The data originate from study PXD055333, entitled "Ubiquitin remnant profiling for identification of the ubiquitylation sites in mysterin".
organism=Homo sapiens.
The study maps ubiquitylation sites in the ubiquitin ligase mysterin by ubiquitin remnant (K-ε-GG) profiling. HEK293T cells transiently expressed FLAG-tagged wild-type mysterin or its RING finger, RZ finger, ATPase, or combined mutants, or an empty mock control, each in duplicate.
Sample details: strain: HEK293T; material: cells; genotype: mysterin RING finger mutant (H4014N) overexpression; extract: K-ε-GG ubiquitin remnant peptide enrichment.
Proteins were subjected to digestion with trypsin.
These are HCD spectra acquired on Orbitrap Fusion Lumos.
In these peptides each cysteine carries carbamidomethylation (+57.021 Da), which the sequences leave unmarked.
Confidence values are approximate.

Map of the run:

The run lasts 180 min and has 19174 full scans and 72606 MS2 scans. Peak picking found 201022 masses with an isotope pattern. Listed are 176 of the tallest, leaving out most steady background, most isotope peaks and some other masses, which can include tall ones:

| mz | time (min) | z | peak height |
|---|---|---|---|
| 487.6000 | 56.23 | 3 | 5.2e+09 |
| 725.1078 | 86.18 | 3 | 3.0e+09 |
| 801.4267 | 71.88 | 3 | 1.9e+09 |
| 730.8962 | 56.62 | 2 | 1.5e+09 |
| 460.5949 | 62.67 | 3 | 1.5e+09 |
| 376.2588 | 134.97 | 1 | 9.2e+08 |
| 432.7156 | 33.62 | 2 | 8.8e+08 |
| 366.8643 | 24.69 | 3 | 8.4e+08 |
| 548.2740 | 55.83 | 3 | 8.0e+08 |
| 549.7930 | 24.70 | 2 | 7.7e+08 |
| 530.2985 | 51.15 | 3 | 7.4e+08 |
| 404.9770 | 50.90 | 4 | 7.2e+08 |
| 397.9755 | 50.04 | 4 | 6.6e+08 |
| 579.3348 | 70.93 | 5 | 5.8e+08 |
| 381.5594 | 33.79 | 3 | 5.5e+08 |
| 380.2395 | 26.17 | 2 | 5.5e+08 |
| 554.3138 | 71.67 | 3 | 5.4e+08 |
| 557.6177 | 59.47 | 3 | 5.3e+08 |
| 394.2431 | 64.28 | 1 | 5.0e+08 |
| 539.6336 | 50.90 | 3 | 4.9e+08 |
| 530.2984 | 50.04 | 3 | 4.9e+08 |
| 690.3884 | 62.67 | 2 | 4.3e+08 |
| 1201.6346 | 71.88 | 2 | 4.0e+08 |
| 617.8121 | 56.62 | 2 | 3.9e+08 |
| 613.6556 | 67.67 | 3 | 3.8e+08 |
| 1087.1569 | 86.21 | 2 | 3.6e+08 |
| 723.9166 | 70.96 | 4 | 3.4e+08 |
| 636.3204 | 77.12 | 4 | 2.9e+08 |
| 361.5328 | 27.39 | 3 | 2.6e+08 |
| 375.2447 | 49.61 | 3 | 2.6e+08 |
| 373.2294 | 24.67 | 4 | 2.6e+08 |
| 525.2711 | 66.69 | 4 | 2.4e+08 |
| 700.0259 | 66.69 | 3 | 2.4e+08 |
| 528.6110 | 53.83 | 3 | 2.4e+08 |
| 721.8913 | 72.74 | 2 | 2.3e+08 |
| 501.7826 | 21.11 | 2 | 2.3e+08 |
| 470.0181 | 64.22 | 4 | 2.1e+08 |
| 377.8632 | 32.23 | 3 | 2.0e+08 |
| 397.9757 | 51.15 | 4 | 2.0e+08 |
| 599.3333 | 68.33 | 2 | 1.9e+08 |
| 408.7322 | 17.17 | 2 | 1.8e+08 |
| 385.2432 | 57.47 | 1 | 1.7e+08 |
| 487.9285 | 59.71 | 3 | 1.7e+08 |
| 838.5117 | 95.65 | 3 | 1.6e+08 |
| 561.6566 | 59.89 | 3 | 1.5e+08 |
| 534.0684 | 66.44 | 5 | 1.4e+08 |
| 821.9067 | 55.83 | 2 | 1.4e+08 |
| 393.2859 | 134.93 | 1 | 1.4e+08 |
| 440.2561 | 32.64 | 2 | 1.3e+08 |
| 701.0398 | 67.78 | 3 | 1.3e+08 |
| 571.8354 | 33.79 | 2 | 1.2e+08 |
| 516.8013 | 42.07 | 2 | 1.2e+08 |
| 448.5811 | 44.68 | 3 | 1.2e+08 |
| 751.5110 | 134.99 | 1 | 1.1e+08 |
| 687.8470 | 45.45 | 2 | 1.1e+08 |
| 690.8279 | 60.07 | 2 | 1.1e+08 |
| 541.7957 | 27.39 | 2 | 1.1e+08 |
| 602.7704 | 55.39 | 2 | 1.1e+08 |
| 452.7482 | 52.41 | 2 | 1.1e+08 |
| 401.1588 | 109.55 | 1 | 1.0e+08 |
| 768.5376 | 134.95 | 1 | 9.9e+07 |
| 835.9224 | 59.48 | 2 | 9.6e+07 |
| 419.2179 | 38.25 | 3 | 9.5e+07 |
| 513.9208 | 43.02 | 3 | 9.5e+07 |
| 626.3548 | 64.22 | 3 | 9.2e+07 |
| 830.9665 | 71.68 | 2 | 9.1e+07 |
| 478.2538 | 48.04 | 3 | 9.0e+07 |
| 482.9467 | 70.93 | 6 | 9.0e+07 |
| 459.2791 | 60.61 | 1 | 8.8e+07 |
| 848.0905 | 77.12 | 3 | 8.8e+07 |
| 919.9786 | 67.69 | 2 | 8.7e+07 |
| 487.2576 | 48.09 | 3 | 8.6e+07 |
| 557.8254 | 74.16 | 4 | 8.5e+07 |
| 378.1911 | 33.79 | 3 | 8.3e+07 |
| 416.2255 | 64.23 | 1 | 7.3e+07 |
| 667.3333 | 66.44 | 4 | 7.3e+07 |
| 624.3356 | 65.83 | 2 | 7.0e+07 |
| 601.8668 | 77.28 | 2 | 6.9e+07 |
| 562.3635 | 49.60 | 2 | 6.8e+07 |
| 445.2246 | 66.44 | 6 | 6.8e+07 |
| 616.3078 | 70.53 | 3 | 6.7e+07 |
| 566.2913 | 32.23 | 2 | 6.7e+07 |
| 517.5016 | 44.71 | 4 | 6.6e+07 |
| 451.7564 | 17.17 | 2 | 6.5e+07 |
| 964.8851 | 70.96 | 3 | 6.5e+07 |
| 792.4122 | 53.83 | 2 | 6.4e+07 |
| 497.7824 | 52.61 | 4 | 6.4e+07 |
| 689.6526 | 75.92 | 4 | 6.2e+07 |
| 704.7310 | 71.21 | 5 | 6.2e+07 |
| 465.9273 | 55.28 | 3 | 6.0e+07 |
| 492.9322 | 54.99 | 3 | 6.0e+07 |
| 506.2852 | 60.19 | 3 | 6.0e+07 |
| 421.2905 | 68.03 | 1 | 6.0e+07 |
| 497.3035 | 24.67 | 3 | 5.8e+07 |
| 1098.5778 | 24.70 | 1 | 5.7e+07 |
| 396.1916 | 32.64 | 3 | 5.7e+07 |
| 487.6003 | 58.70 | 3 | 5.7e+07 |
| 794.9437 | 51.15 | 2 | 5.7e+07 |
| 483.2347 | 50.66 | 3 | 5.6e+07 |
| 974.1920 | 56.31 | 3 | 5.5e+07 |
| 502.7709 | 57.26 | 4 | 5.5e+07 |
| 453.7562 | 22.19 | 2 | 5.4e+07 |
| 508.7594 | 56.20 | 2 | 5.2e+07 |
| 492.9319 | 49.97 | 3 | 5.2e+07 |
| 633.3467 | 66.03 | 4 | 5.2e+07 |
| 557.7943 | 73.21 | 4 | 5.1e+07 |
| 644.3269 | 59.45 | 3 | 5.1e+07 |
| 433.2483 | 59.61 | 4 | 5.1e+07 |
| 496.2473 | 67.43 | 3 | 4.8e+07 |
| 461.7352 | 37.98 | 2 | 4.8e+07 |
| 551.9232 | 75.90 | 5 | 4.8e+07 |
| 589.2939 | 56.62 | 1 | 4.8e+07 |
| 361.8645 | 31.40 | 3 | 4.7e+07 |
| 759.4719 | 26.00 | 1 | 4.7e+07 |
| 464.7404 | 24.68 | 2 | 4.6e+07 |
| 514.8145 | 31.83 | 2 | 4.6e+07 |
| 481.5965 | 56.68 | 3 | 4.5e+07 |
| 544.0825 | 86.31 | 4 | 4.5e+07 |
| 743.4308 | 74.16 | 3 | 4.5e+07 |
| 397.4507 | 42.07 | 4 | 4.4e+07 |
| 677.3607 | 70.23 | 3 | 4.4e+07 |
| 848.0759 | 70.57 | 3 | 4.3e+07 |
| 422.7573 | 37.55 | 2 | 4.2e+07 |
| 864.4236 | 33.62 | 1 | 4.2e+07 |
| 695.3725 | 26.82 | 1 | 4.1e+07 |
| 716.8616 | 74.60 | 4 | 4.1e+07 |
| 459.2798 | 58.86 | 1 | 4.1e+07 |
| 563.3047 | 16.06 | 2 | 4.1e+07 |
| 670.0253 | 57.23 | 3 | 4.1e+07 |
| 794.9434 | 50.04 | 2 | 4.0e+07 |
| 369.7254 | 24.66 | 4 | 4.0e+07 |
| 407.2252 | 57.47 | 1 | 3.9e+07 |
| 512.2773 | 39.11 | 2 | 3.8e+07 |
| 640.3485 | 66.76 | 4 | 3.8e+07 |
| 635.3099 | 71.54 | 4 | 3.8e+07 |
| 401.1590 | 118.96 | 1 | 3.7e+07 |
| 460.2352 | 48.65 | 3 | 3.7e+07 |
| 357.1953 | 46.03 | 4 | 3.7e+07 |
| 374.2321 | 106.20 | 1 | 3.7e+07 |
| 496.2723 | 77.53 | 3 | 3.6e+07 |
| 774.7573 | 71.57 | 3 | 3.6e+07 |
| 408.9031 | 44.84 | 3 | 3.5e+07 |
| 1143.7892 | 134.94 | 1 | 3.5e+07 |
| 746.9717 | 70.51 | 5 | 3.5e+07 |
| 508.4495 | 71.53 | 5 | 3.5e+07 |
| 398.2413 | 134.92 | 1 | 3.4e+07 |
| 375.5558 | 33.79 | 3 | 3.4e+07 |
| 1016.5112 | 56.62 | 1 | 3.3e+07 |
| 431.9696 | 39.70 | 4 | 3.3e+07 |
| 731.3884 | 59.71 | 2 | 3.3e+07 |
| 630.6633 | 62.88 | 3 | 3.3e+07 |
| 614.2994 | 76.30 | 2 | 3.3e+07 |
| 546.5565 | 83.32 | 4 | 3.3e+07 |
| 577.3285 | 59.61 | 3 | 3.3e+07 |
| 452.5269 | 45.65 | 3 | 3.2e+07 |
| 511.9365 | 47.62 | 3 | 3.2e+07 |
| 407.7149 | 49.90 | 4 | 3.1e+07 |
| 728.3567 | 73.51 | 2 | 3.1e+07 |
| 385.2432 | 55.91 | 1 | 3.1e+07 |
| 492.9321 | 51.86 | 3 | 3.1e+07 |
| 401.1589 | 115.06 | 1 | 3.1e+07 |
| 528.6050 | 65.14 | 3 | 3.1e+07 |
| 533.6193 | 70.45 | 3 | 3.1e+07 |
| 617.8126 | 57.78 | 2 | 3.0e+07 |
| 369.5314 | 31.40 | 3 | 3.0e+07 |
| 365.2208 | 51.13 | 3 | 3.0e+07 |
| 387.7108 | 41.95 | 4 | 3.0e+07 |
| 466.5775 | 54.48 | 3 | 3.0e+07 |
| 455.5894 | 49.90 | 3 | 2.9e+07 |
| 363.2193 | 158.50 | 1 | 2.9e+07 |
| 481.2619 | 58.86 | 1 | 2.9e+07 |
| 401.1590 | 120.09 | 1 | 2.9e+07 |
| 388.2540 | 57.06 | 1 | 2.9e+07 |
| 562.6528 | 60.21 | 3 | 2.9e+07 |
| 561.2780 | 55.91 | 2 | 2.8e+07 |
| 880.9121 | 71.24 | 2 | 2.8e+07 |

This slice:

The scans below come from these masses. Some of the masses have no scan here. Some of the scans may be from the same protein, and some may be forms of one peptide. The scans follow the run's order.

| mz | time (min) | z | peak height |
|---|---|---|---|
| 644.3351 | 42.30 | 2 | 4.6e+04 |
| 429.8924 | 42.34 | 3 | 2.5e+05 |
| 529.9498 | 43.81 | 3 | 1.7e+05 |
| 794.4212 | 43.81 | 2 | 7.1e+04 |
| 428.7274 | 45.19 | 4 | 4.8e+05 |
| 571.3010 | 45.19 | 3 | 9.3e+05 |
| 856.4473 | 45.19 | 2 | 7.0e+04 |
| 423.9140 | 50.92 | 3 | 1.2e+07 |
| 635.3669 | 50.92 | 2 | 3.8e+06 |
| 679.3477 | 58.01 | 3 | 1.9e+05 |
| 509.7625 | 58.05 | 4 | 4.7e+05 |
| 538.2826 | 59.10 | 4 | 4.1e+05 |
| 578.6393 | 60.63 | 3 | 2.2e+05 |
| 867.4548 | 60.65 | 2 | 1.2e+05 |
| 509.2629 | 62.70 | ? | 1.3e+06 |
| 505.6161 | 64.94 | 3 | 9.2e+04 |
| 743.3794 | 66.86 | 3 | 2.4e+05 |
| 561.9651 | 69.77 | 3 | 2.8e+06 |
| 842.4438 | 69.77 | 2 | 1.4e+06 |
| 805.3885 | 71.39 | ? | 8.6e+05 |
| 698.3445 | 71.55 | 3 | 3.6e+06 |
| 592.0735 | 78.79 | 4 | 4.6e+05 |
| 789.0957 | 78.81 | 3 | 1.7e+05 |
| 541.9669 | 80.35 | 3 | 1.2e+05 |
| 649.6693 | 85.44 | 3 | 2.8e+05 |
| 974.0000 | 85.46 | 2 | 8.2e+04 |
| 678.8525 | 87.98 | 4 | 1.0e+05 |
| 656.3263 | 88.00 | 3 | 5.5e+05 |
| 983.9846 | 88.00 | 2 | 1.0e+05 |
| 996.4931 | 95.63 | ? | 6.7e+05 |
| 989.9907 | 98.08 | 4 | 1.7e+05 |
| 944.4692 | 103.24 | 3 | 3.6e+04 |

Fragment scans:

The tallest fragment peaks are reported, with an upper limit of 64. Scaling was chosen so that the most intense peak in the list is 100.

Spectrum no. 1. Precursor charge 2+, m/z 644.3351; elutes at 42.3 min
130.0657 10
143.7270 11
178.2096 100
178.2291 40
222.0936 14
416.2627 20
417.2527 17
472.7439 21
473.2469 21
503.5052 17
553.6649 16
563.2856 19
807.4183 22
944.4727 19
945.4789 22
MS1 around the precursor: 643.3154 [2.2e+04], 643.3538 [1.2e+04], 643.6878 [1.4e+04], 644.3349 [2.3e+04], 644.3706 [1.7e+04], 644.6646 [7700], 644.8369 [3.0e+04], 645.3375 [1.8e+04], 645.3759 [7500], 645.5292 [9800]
Possible sequences:
  TK[GG]HMLPSGFR, probability 90%
Annotated peaks: 472.7439 is y8++, 473.2469 is y8++ isotope, 563.2856 is y5, 807.4183 is y7, 944.4727 is y8, 945.4789 is y8 isotope

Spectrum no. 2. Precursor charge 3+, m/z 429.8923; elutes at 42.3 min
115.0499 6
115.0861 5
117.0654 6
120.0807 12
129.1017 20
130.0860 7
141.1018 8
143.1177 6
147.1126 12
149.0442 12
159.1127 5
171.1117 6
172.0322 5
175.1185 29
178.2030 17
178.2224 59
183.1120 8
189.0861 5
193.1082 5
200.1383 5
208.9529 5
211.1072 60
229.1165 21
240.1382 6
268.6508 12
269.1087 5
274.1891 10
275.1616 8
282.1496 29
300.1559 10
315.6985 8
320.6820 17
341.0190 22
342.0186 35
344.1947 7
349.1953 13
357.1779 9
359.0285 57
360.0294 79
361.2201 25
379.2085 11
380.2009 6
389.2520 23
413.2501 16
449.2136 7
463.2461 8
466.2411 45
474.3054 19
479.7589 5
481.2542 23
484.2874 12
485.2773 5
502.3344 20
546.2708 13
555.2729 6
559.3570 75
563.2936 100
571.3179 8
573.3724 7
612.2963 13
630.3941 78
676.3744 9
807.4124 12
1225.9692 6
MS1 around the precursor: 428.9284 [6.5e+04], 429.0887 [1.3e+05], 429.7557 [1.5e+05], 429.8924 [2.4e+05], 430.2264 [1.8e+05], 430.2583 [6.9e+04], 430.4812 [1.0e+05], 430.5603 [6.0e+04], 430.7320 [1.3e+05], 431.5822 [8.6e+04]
Possible sequences:
  TK[GG]HMLPSGFR, probability 99%
Annotated peaks: 120.0807 is immonium F, 175.1185 is y1, 282.1496 is y5++, 344.1947 is b2, 379.2085 is y3, 449.2136 is y4-NH3, 463.2461 is b3-H2O, 466.2411 is y4, 481.2542 is b3, 546.2708 is y5-NH3, 563.2936 is y5, 612.2963 is b4, 676.3744 is y6, 807.4124 is y7

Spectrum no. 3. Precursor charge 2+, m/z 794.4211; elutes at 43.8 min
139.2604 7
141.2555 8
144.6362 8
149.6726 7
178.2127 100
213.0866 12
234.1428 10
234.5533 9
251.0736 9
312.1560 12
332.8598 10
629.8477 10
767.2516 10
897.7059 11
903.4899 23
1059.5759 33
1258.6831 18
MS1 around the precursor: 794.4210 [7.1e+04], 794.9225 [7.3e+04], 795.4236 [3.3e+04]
Possible sequences:
  ETVAQGVK[GG]EGQLSK, probability 85%
Annotated peaks: 213.0866 is b2-H2O, 234.1428 is y2, 312.1560 is b3-H2O, 629.8477 is y11++, 903.4899 is y7, 1059.5759 is y9, 1258.6831 is y11

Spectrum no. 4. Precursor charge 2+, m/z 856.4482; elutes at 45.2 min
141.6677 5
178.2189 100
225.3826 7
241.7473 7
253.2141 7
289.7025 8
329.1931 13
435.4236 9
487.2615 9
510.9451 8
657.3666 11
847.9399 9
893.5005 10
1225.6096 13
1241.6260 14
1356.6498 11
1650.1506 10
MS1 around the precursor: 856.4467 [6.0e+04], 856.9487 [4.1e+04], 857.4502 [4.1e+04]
Possible sequences:
  K[GG]LDYGQHVVAGTPGR, probability 90%
Annotated peaks: 329.1931 is y3, 487.2615 is y5, 657.3666 is y7, 847.9399 is prec-NH3++, 893.5005 is y9, 1225.6096 is b10, 1241.6260 is y12, 1356.6498 is y13

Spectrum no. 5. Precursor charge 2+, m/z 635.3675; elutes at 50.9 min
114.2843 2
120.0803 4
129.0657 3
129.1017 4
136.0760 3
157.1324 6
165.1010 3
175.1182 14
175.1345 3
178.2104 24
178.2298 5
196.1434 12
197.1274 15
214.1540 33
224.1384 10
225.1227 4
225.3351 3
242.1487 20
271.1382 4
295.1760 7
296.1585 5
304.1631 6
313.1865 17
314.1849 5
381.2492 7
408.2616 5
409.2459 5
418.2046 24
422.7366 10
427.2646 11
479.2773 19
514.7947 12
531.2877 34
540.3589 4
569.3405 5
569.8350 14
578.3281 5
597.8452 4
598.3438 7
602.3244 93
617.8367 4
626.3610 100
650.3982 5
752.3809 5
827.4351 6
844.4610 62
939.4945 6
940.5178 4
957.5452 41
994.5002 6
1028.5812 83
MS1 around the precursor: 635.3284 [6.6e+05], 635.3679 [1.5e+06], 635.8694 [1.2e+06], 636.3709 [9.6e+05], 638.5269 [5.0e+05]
Possible sequences:
  QLALK[GG]ALNER, probability 99%
Annotated peaks: 175.1182 is y1, 214.1540 is a2, 224.1384 is b2-H2O, 225.1227 is b2-NH3, 242.1487 is b2, 295.1760 is b3-H2O, 296.1585 is b3-NH3, 304.1631 is y2, 313.1865 is b3, 408.2616 is b4-H2O, 409.2459 is b4-NH3, 418.2046 is y3, 422.7366 is y6++, 427.2646 is internal-ALK[GG], 479.2773 is y7++, 514.7947 is y8++, 531.2877 is y4, 602.3244 is y5, 626.3610 is prec-H2O++, 650.3982 is b5-H2O, 827.4351 is y6-NH3, 844.4610 is y6, 940.5178 is y7-NH3, 957.5452 is y7, 1028.5812 is y8

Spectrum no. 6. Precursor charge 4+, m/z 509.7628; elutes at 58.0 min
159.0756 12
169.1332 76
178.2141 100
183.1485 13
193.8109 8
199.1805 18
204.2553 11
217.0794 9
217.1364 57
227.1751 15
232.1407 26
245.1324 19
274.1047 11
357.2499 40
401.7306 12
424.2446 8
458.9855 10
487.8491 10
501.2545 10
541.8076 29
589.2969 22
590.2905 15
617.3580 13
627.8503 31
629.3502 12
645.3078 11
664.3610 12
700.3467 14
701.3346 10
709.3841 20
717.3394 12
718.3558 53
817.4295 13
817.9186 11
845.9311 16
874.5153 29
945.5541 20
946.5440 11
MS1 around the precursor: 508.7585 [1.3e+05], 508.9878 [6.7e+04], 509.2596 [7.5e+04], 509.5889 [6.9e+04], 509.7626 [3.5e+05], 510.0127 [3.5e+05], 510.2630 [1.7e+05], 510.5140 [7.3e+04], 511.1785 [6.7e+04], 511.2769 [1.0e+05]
Possible sequences:
  LMTGDTYTAHAGAK[GG]FPIK, probability 99%
Annotated peaks: 217.1364 is a2, 245.1324 is b2, 274.1047 is internal-TGD, 357.2499 is y3, 541.8076 is y9++, 627.8503 is y11++, 709.3841 is y12++, 817.4295 is y14++, 845.9311 is y15++, 874.5153 is y7, 945.5541 is y8

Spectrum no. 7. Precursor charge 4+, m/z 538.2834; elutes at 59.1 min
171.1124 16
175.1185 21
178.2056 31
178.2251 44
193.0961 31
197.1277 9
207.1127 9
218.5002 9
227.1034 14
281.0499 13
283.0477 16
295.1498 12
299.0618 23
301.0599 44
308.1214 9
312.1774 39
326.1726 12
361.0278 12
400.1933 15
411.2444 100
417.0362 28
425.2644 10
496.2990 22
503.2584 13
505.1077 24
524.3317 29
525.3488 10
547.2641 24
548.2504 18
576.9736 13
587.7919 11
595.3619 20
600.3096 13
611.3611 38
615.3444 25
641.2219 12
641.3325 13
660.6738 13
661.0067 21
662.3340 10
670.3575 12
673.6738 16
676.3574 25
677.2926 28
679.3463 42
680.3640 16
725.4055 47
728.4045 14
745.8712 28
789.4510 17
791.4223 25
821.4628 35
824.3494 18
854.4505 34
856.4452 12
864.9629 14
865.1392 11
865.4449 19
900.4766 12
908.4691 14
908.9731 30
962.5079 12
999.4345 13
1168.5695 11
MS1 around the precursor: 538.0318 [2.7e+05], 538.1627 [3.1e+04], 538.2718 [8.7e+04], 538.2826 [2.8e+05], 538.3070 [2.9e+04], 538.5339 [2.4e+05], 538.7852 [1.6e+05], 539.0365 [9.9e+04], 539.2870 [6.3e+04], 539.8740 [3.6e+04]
Possible sequences: none found

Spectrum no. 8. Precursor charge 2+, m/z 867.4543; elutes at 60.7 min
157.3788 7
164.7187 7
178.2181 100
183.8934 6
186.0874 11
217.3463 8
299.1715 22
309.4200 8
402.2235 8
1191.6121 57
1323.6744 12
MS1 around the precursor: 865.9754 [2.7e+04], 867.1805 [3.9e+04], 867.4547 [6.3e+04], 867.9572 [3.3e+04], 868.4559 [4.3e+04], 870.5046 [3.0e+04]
Possible sequences:
  GQILMPNIGYGSNK[GG]K, probability 55%
Annotated peaks: 186.0874 is b2, 299.1715 is b3, 1191.6121 is y10

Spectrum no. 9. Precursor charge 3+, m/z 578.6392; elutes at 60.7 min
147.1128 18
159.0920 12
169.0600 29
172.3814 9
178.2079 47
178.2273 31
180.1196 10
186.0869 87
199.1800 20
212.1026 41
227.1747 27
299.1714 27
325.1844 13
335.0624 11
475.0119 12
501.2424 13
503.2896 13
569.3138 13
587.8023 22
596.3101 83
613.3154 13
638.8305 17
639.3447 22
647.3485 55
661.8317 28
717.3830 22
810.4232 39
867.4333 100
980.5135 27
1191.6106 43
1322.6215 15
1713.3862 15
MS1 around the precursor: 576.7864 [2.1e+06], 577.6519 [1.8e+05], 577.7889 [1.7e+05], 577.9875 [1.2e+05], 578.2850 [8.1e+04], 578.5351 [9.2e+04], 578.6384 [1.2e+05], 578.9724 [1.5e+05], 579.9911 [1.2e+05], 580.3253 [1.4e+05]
Possible sequences:
  GQILMPNIGYGSNK[GG]K, probability 99%
Annotated peaks: 147.1128 is y1, 169.0600 is b2-NH3, 186.0869 is b2, 199.1800 is internal-IL-CO, 212.1026 is internal-PN, 227.1747 is internal-IL, 299.1714 is b3, 325.1844 is internal-PNI, 501.2424 is internal-GSNK[GG], 503.2896 is y3, 587.8023 is y10-NH3++, 596.3101 is y10++, 647.3485 is y5, 661.8317 is y11++, 867.4333 is y7, 980.5135 is y8, 1191.6106 is y10

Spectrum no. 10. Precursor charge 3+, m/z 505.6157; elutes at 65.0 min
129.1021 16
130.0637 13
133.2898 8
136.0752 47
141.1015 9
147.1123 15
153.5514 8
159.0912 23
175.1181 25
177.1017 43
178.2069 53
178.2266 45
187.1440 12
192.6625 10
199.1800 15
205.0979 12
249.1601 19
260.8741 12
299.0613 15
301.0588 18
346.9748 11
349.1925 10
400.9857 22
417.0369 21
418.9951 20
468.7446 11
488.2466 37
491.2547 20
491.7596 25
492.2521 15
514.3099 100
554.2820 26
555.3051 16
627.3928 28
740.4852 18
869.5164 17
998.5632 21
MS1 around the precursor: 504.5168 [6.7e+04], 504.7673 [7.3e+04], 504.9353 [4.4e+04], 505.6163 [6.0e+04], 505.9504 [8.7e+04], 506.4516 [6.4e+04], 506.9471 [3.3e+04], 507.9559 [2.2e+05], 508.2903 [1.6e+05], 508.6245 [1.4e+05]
Possible sequences:
  GFLAQEELLPK[GG]R, probability 99%
Annotated peaks: 175.1181 is y1, 177.1017 is a2, 205.0979 is b2, 514.3099 is y3, 555.3051 is y8-NH3++, 627.3928 is y4, 740.4852 is y5, 869.5164 is y6, 998.5632 is y7

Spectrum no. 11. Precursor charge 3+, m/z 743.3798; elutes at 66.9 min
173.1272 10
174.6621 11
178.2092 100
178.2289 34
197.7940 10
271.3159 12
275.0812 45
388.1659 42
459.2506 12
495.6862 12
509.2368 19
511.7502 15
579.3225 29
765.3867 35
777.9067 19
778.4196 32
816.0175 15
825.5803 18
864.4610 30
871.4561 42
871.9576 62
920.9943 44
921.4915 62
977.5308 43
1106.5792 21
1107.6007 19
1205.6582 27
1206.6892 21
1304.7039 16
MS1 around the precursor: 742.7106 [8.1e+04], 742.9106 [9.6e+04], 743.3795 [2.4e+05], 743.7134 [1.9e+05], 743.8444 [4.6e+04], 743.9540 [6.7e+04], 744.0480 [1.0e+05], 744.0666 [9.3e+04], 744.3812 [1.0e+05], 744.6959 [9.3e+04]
Possible sequences:
  NCLVGENHVVK[GG]VADFGLSR, probability 99%
Annotated peaks: 275.0812 is b2, 388.1659 is b3, 579.3225 is y5, 765.3867 is y7, 778.4196 is y13++, 864.4610 is y8, 871.4561 is y15++, 871.9576 is y15++ isotope, 920.9943 is y16++, 921.4915 is y16++ isotope, 977.5308 is y17++, 1106.5792 is y9, 1205.6582 is y10

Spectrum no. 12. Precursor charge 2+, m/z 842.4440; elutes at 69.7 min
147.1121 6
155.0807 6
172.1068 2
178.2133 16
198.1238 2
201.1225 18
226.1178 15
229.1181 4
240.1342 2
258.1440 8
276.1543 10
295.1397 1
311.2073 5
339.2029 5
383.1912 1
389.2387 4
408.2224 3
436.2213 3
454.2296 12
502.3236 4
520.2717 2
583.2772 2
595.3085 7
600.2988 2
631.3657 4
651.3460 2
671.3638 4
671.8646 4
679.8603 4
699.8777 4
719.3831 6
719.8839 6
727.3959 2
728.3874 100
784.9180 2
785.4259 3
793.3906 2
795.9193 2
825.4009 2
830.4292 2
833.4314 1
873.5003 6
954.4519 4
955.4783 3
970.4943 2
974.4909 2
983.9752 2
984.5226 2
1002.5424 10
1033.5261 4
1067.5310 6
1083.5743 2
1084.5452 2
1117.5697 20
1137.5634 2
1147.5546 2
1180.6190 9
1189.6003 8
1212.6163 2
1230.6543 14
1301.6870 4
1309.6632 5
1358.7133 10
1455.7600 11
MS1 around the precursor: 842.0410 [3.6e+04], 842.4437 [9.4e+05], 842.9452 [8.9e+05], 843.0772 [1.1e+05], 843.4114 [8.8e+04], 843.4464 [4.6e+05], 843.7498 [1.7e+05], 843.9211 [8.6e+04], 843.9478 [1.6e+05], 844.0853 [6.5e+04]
Possible sequences:
  DLPGALDEK[GG]ELIEK, probability 99%
Annotated peaks: 147.1121 is y1, 155.0807 is internal-PG, 201.1225 is a2, 226.1178 is internal-PGA, 229.1181 is b2, 258.1440 is y2-H2O, 276.1543 is y2, 339.2029 is internal-LPGA, 383.1912 is b4, 389.2387 is y3, 436.2213 is b5-H2O, 454.2296 is b5, 502.3236 is y4, 600.2988 is internal-LDEK[GG], 631.3657 is y5, 651.3460 is y10++, 679.8603 is y11++, 719.3831 is y12-H2O++, 719.8839 is y12-H2O++ isotope, 728.3874 is y12++, 833.4314 is prec-H2O++, 873.5003 is y6, 1002.5424 is y7, 1117.5697 is y8, 1230.6543 is y9, 1301.6870 is y10, 1358.7133 is y11, 1455.7600 is y12

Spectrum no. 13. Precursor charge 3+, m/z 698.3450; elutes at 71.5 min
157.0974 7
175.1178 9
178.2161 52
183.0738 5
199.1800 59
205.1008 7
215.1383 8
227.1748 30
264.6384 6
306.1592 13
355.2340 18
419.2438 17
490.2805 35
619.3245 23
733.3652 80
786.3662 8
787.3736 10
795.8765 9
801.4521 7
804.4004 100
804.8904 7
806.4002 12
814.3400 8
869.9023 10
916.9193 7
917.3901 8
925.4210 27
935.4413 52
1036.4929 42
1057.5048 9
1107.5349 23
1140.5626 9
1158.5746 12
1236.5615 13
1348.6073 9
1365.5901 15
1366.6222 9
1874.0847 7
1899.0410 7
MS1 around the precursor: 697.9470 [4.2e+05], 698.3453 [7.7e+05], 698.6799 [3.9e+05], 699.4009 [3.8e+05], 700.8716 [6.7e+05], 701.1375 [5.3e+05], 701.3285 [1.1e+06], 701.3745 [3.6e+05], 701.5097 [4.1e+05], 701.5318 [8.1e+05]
Possible sequences:
  LLQMK[GG]EEATMANEALMR, probability 99%
Annotated peaks: 175.1178 is y1, 199.1800 is a2, 227.1748 is b2, 306.1592 is y2, 355.2340 is b3, 419.2438 is y3, 490.2805 is y4, 619.3245 is y5, 733.3652 is y6, 787.3736 is y7-NH3, 795.8765 is y13-NH3++, 804.4004 is y7, 869.9023 is y14++, 925.4210 is y15-NH3++, 935.4413 is y8, 1036.4929 is y9, 1107.5349 is y10, 1140.5626 is b9-H2O, 1158.5746 is b9, 1236.5615 is y11, 1348.6073 is y12-NH3

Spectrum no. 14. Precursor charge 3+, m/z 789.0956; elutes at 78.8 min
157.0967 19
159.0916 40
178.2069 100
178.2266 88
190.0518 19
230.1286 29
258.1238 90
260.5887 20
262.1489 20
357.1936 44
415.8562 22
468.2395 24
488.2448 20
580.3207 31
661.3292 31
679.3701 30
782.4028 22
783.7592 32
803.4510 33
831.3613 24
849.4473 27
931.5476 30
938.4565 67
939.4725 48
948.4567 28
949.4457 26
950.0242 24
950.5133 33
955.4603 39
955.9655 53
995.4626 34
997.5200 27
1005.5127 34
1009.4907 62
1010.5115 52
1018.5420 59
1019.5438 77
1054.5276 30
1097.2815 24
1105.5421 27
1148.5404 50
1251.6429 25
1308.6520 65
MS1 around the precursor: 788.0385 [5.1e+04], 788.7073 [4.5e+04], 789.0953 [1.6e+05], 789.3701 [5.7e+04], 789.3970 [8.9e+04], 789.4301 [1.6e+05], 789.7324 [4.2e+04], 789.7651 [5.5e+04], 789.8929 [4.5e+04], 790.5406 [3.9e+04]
Possible sequences:
  SK[GG]HLQEQLNELKTEIEALK, probability 90%
Annotated peaks: 580.3207 is b4, 661.3292 is b10++, 679.3701 is y17+++, 803.4510 is y7, 931.5476 is y8, 948.4567 is b7-NH3, 950.0242 is y16++

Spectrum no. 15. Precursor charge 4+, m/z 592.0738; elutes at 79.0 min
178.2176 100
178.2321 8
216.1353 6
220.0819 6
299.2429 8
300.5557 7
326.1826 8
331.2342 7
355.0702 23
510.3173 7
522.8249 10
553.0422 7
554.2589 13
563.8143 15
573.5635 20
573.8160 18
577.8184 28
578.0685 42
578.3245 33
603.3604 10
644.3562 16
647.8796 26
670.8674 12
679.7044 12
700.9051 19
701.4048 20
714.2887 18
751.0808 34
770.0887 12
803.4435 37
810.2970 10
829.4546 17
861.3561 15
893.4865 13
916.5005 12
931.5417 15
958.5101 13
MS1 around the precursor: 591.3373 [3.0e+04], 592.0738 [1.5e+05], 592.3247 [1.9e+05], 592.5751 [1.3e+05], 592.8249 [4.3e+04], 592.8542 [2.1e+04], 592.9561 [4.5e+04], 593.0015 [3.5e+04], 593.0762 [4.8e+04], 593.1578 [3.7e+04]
Possible sequences:
  SK[GG]HLQEQLNELKTEIEALK, probability 90%
Annotated peaks: 331.2342 is y3, 522.8249 is y9++, 578.3245 is y10-H2O++, 644.3562 is y11++, 700.9051 is y12++, 701.4048 is y12++ isotope, 803.4435 is y7, 829.4546 is y14++, 893.4865 is y15++, 931.5417 is y8

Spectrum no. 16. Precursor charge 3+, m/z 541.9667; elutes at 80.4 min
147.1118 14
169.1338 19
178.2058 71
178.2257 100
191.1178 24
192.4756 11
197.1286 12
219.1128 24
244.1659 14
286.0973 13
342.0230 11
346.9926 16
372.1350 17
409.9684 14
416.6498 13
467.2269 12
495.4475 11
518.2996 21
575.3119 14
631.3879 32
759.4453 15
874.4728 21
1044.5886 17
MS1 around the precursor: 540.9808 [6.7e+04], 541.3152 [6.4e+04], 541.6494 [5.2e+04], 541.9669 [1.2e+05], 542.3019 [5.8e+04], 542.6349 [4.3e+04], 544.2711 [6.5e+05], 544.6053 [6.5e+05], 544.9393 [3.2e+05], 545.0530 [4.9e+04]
Possible sequences:
  FALTFGLDQLK[GG]TR, probability 80%
  FALTFGLDQIK[GG]TR, probability 15%
Annotated peaks (top candidate): 191.1178 is a2, 219.1128 is b2, 518.2996 is y3, 631.3879 is y4, 759.4453 is y5, 874.4728 is y6

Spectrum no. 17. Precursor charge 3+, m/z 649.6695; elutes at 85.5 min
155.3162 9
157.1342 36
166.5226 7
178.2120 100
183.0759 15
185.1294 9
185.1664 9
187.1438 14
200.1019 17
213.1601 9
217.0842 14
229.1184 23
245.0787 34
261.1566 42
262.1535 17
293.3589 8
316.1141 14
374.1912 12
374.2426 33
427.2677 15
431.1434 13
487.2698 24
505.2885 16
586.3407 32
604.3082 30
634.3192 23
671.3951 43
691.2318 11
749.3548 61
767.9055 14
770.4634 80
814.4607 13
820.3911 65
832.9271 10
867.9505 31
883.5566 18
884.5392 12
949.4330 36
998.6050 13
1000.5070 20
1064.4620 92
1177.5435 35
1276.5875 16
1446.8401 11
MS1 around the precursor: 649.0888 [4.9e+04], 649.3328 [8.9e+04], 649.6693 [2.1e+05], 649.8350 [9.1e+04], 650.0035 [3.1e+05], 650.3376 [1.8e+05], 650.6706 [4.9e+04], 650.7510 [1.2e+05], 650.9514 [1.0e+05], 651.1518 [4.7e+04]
Possible sequences:
  AIK[GG]MLVLDEADEMLNK, probability 99%
Annotated peaks: 157.1342 is a2, 185.1294 is b2, 185.1664 is internal-LV-CO, 213.1601 is internal-LV, 217.0842 is internal-DE-CO, 229.1184 is internal-LD, 245.0787 is internal-DE, 261.1566 is y2, 316.1141 is internal-DEA, 374.2426 is y3, 427.2677 is b3, 431.1434 is internal-DEAD, 487.2698 is y4-H2O, 505.2885 is y4, 586.3407 is internal-K[GG]MLV, 634.3192 is y5, 671.3951 is b5, 749.3548 is y6, 770.4634 is b6, 820.3911 is y7, 883.5566 is b7, 949.4330 is y8, 1064.4620 is y9, 1177.5435 is y10

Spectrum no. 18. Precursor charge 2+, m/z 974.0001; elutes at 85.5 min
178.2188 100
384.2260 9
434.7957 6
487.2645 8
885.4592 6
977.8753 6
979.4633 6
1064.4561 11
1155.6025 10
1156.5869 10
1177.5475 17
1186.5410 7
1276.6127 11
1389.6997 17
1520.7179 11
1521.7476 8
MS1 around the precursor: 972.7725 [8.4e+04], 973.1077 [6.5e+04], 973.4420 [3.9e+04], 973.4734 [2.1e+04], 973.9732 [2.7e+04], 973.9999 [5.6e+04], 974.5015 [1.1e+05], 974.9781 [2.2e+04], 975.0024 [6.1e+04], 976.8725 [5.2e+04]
Possible sequences:
  AIK[GG]MLVLDEADEMLNK, probability 90%
Annotated peaks: 1064.4561 is y9, 1177.5475 is y10, 1276.6127 is y11, 1389.6997 is y12, 1520.7179 is y13

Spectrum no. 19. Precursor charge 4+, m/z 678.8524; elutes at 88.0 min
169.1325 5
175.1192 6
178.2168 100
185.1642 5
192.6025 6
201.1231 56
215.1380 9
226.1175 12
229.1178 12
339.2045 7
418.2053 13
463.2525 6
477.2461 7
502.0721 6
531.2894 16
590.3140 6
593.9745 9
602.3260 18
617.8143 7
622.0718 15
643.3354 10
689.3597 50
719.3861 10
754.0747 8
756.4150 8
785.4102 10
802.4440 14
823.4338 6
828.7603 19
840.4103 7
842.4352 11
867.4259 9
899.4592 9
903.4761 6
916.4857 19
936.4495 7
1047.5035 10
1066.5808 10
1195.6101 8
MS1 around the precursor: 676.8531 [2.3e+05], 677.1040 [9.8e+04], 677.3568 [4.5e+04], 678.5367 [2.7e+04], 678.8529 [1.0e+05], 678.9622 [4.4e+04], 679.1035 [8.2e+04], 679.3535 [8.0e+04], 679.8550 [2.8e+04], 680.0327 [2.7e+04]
Possible sequences:
  DLPGALDEKELIEK[GG]MNLSAIQDR, probability 55%
  DLPGALDEK[GG]ELIEKMNLSAIQDR, probability 30%
Annotated peaks (top candidate): 175.1192 is y1, 201.1231 is a2, 226.1175 is internal-PGA, 229.1178 is b2, 339.2045 is internal-LPGA, 418.2053 is y3, 531.2894 is y4, 602.3260 is y5, 689.3597 is y6, 785.4102 is y7-NH3, 802.4440 is y7, 828.7603 is y21+++, 899.4592 is y8-NH3, 916.4857 is y8

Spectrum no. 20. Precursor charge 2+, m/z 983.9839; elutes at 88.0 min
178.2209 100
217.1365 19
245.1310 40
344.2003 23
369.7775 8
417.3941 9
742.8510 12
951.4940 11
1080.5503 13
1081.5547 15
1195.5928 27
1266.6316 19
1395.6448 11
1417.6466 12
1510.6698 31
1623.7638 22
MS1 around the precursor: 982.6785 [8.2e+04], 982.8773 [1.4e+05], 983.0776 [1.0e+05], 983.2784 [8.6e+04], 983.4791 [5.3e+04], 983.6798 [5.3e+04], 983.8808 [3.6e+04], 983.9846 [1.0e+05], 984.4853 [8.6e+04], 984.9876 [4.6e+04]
Possible sequences:
  MLVLDEADEMLNK[GG]GFK, probability 95%
Annotated peaks: 217.1365 is a2, 245.1310 is b2, 344.2003 is b3, 951.4940 is y7, 1080.5503 is y8, 1081.5547 is y8 isotope, 1195.5928 is y9, 1266.6316 is y10, 1395.6448 is y11, 1510.6698 is y12, 1623.7638 is y13

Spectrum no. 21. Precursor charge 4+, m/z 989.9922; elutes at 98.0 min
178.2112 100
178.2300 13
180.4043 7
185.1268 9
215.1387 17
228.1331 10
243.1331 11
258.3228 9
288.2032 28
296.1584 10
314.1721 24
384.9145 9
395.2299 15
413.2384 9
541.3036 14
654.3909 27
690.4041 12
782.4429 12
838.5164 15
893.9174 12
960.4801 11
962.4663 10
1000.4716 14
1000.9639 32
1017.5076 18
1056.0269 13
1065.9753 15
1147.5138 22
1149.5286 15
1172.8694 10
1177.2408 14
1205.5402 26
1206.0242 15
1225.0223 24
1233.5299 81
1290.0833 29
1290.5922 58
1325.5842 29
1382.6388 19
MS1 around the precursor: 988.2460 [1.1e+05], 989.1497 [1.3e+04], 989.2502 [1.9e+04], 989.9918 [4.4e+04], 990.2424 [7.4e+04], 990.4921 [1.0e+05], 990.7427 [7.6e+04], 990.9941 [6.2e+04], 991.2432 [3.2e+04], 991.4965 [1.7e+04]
Possible sequences:
  ELAVQIQK[GG]GLLALGDYMNVQCHACIGGTNVGEDIR, probability 99%
Annotated peaks: 215.1387 is a2, 228.1331 is internal-VQ, 243.1331 is b2, 288.2032 is y2, 296.1584 is b3-H2O, 314.1721 is b3, 395.2299 is b4-H2O, 413.2384 is b4, 541.3036 is b5, 654.3909 is b6, 782.4429 is b7, 893.9174 is y16++, 960.4801 is y9, 1000.4716 is y18++, 1017.5076 is y10, 1065.9753 is y19++, 1147.5138 is y20++, 1225.0223 is y22-NH3++, 1233.5299 is y22++, 1290.0833 is y23++, 1290.5922 is y12, 1325.5842 is y24++

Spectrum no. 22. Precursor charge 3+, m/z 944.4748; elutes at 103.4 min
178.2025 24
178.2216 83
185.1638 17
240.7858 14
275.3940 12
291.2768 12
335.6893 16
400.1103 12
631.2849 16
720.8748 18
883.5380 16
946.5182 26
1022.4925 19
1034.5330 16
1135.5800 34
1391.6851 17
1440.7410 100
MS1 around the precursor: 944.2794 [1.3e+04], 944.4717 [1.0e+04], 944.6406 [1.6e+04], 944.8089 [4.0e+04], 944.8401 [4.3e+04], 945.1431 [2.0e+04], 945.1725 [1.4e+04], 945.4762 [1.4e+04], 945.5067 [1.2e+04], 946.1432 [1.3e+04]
Possible sequences:
  QK[GG]CSSAFQNLLPFYSPVVEDFIK, probability 60%
Annotated peaks: 631.2849 is b10-NH3++, 720.8748 is y12++, 946.5182 is y8, 1391.6851 is b11, 1440.7410 is y12

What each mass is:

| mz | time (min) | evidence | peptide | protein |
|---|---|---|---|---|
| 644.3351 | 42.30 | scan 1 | TK[GG]HMLPSGFR | RPL32 |
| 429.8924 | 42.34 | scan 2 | TK[GG]HMLPSGFR | RPL32 |
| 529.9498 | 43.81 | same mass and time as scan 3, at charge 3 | ETVAQGVK[GG]EGQLSK | SAAL1 |
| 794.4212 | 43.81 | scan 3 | ETVAQGVK[GG]EGQLSK | SAAL1 |
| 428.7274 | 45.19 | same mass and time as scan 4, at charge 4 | K[GG]LDYGQHVVAGTPGR | EIF4A3 |
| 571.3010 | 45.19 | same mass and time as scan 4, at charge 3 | K[GG]LDYGQHVVAGTPGR | EIF4A3 |
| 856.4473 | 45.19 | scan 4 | K[GG]LDYGQHVVAGTPGR | EIF4A3 |
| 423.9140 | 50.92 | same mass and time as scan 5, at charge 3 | QLALK[GG]ALNER | TMEM115 |
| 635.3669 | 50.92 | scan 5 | QLALK[GG]ALNER | TMEM115 |
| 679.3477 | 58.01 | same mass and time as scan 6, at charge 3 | LMTGDTYTAHAGAK[GG]FPIK | ABL2 (or a close relative) |
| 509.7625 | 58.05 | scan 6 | LMTGDTYTAHAGAK[GG]FPIK | ABL2 (or a close relative) |
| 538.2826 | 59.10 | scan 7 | not assigned | - |
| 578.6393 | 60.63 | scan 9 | GQILMPNIGYGSNK[GG]K | RPL32 |
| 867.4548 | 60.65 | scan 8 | GQILMPNIGYGSNK[GG]K (uncertain) | RPL32, if the peptide is right |
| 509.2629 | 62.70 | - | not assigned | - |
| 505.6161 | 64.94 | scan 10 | GFLAQEELLPK[GG]R | NF2 |
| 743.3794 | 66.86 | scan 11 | NCLVGENHVVK[GG]VADFGLSR | ABL2 |
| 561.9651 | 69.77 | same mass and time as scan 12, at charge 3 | DLPGALDEK[GG]ELIEK | ARL8A |
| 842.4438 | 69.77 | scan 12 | DLPGALDEK[GG]ELIEK | ARL8A |
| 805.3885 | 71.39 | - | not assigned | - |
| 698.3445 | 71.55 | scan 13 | LLQMK[GG]EEATMANEALMR | NF2 |
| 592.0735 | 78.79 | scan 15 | SK[GG]HLQEQLNELKTEIEALK | NF2 |
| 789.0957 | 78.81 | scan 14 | SK[GG]HLQEQLNELKTEIEALK | NF2 |
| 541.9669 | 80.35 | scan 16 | FALTFGLDQLK[GG]TR (I or L uncertain) | STAG2 (or a close relative) |
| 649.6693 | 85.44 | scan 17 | AIK[GG]MLVLDEADEMLNK | EIF4A3 |
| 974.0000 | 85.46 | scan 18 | AIK[GG]MLVLDEADEMLNK | EIF4A3 |
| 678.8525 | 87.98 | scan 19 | DLPGALDEKELIEK[GG]MNLSAIQDR (site uncertain) | ARL8A |
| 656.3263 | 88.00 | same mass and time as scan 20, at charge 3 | MLVLDEADEMLNK[GG]GFK | EIF4A3 |
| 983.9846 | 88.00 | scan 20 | MLVLDEADEMLNK[GG]GFK | EIF4A3 |
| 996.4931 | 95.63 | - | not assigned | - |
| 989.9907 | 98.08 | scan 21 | ELAVQIQK[GG]GLLALGDYMNVQCHACIGGTNVGEDIR | EIF4A3 |
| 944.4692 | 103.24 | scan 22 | QK[GG]CSSAFQNLLPFYSPVVEDFIK (uncertain) | SAAL1, if the peptide is right |

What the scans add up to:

- Scans 1, 2 and 9: 2 peptides of Large ribosomal subunit protein eL32 (RPL32, P62910). These scans cover residues 51-75 of its 135 residues. Scan 8 may belong here too.
- Scans 4, 17, 18, 20 and 21: 4 peptides of Eukaryotic initiation factor 4A-III (EIF4A3, P38919). These scans cover residues 117-166 and 180-198 of its 411 residues.
- Scans 6 and 11: 2 peptides of Tyrosine-protein kinase ABL2 (ABL2, P42684). These scans cover residues 414-450 of its 1182 residues. 1 of the peptides could also come from a close relative.
- Scans 10, 13, 14 and 15: 3 peptides of Merlin (NF2, P35240). These scans cover residues 161-172, 360-376 and 532-550 of its 595 residues.
- Scans 12 and 19: 2 peptides of ADP-ribosylation factor-like protein 8A (ARL8A, Q96BM9). These scans cover residues 133-155 of its 186 residues.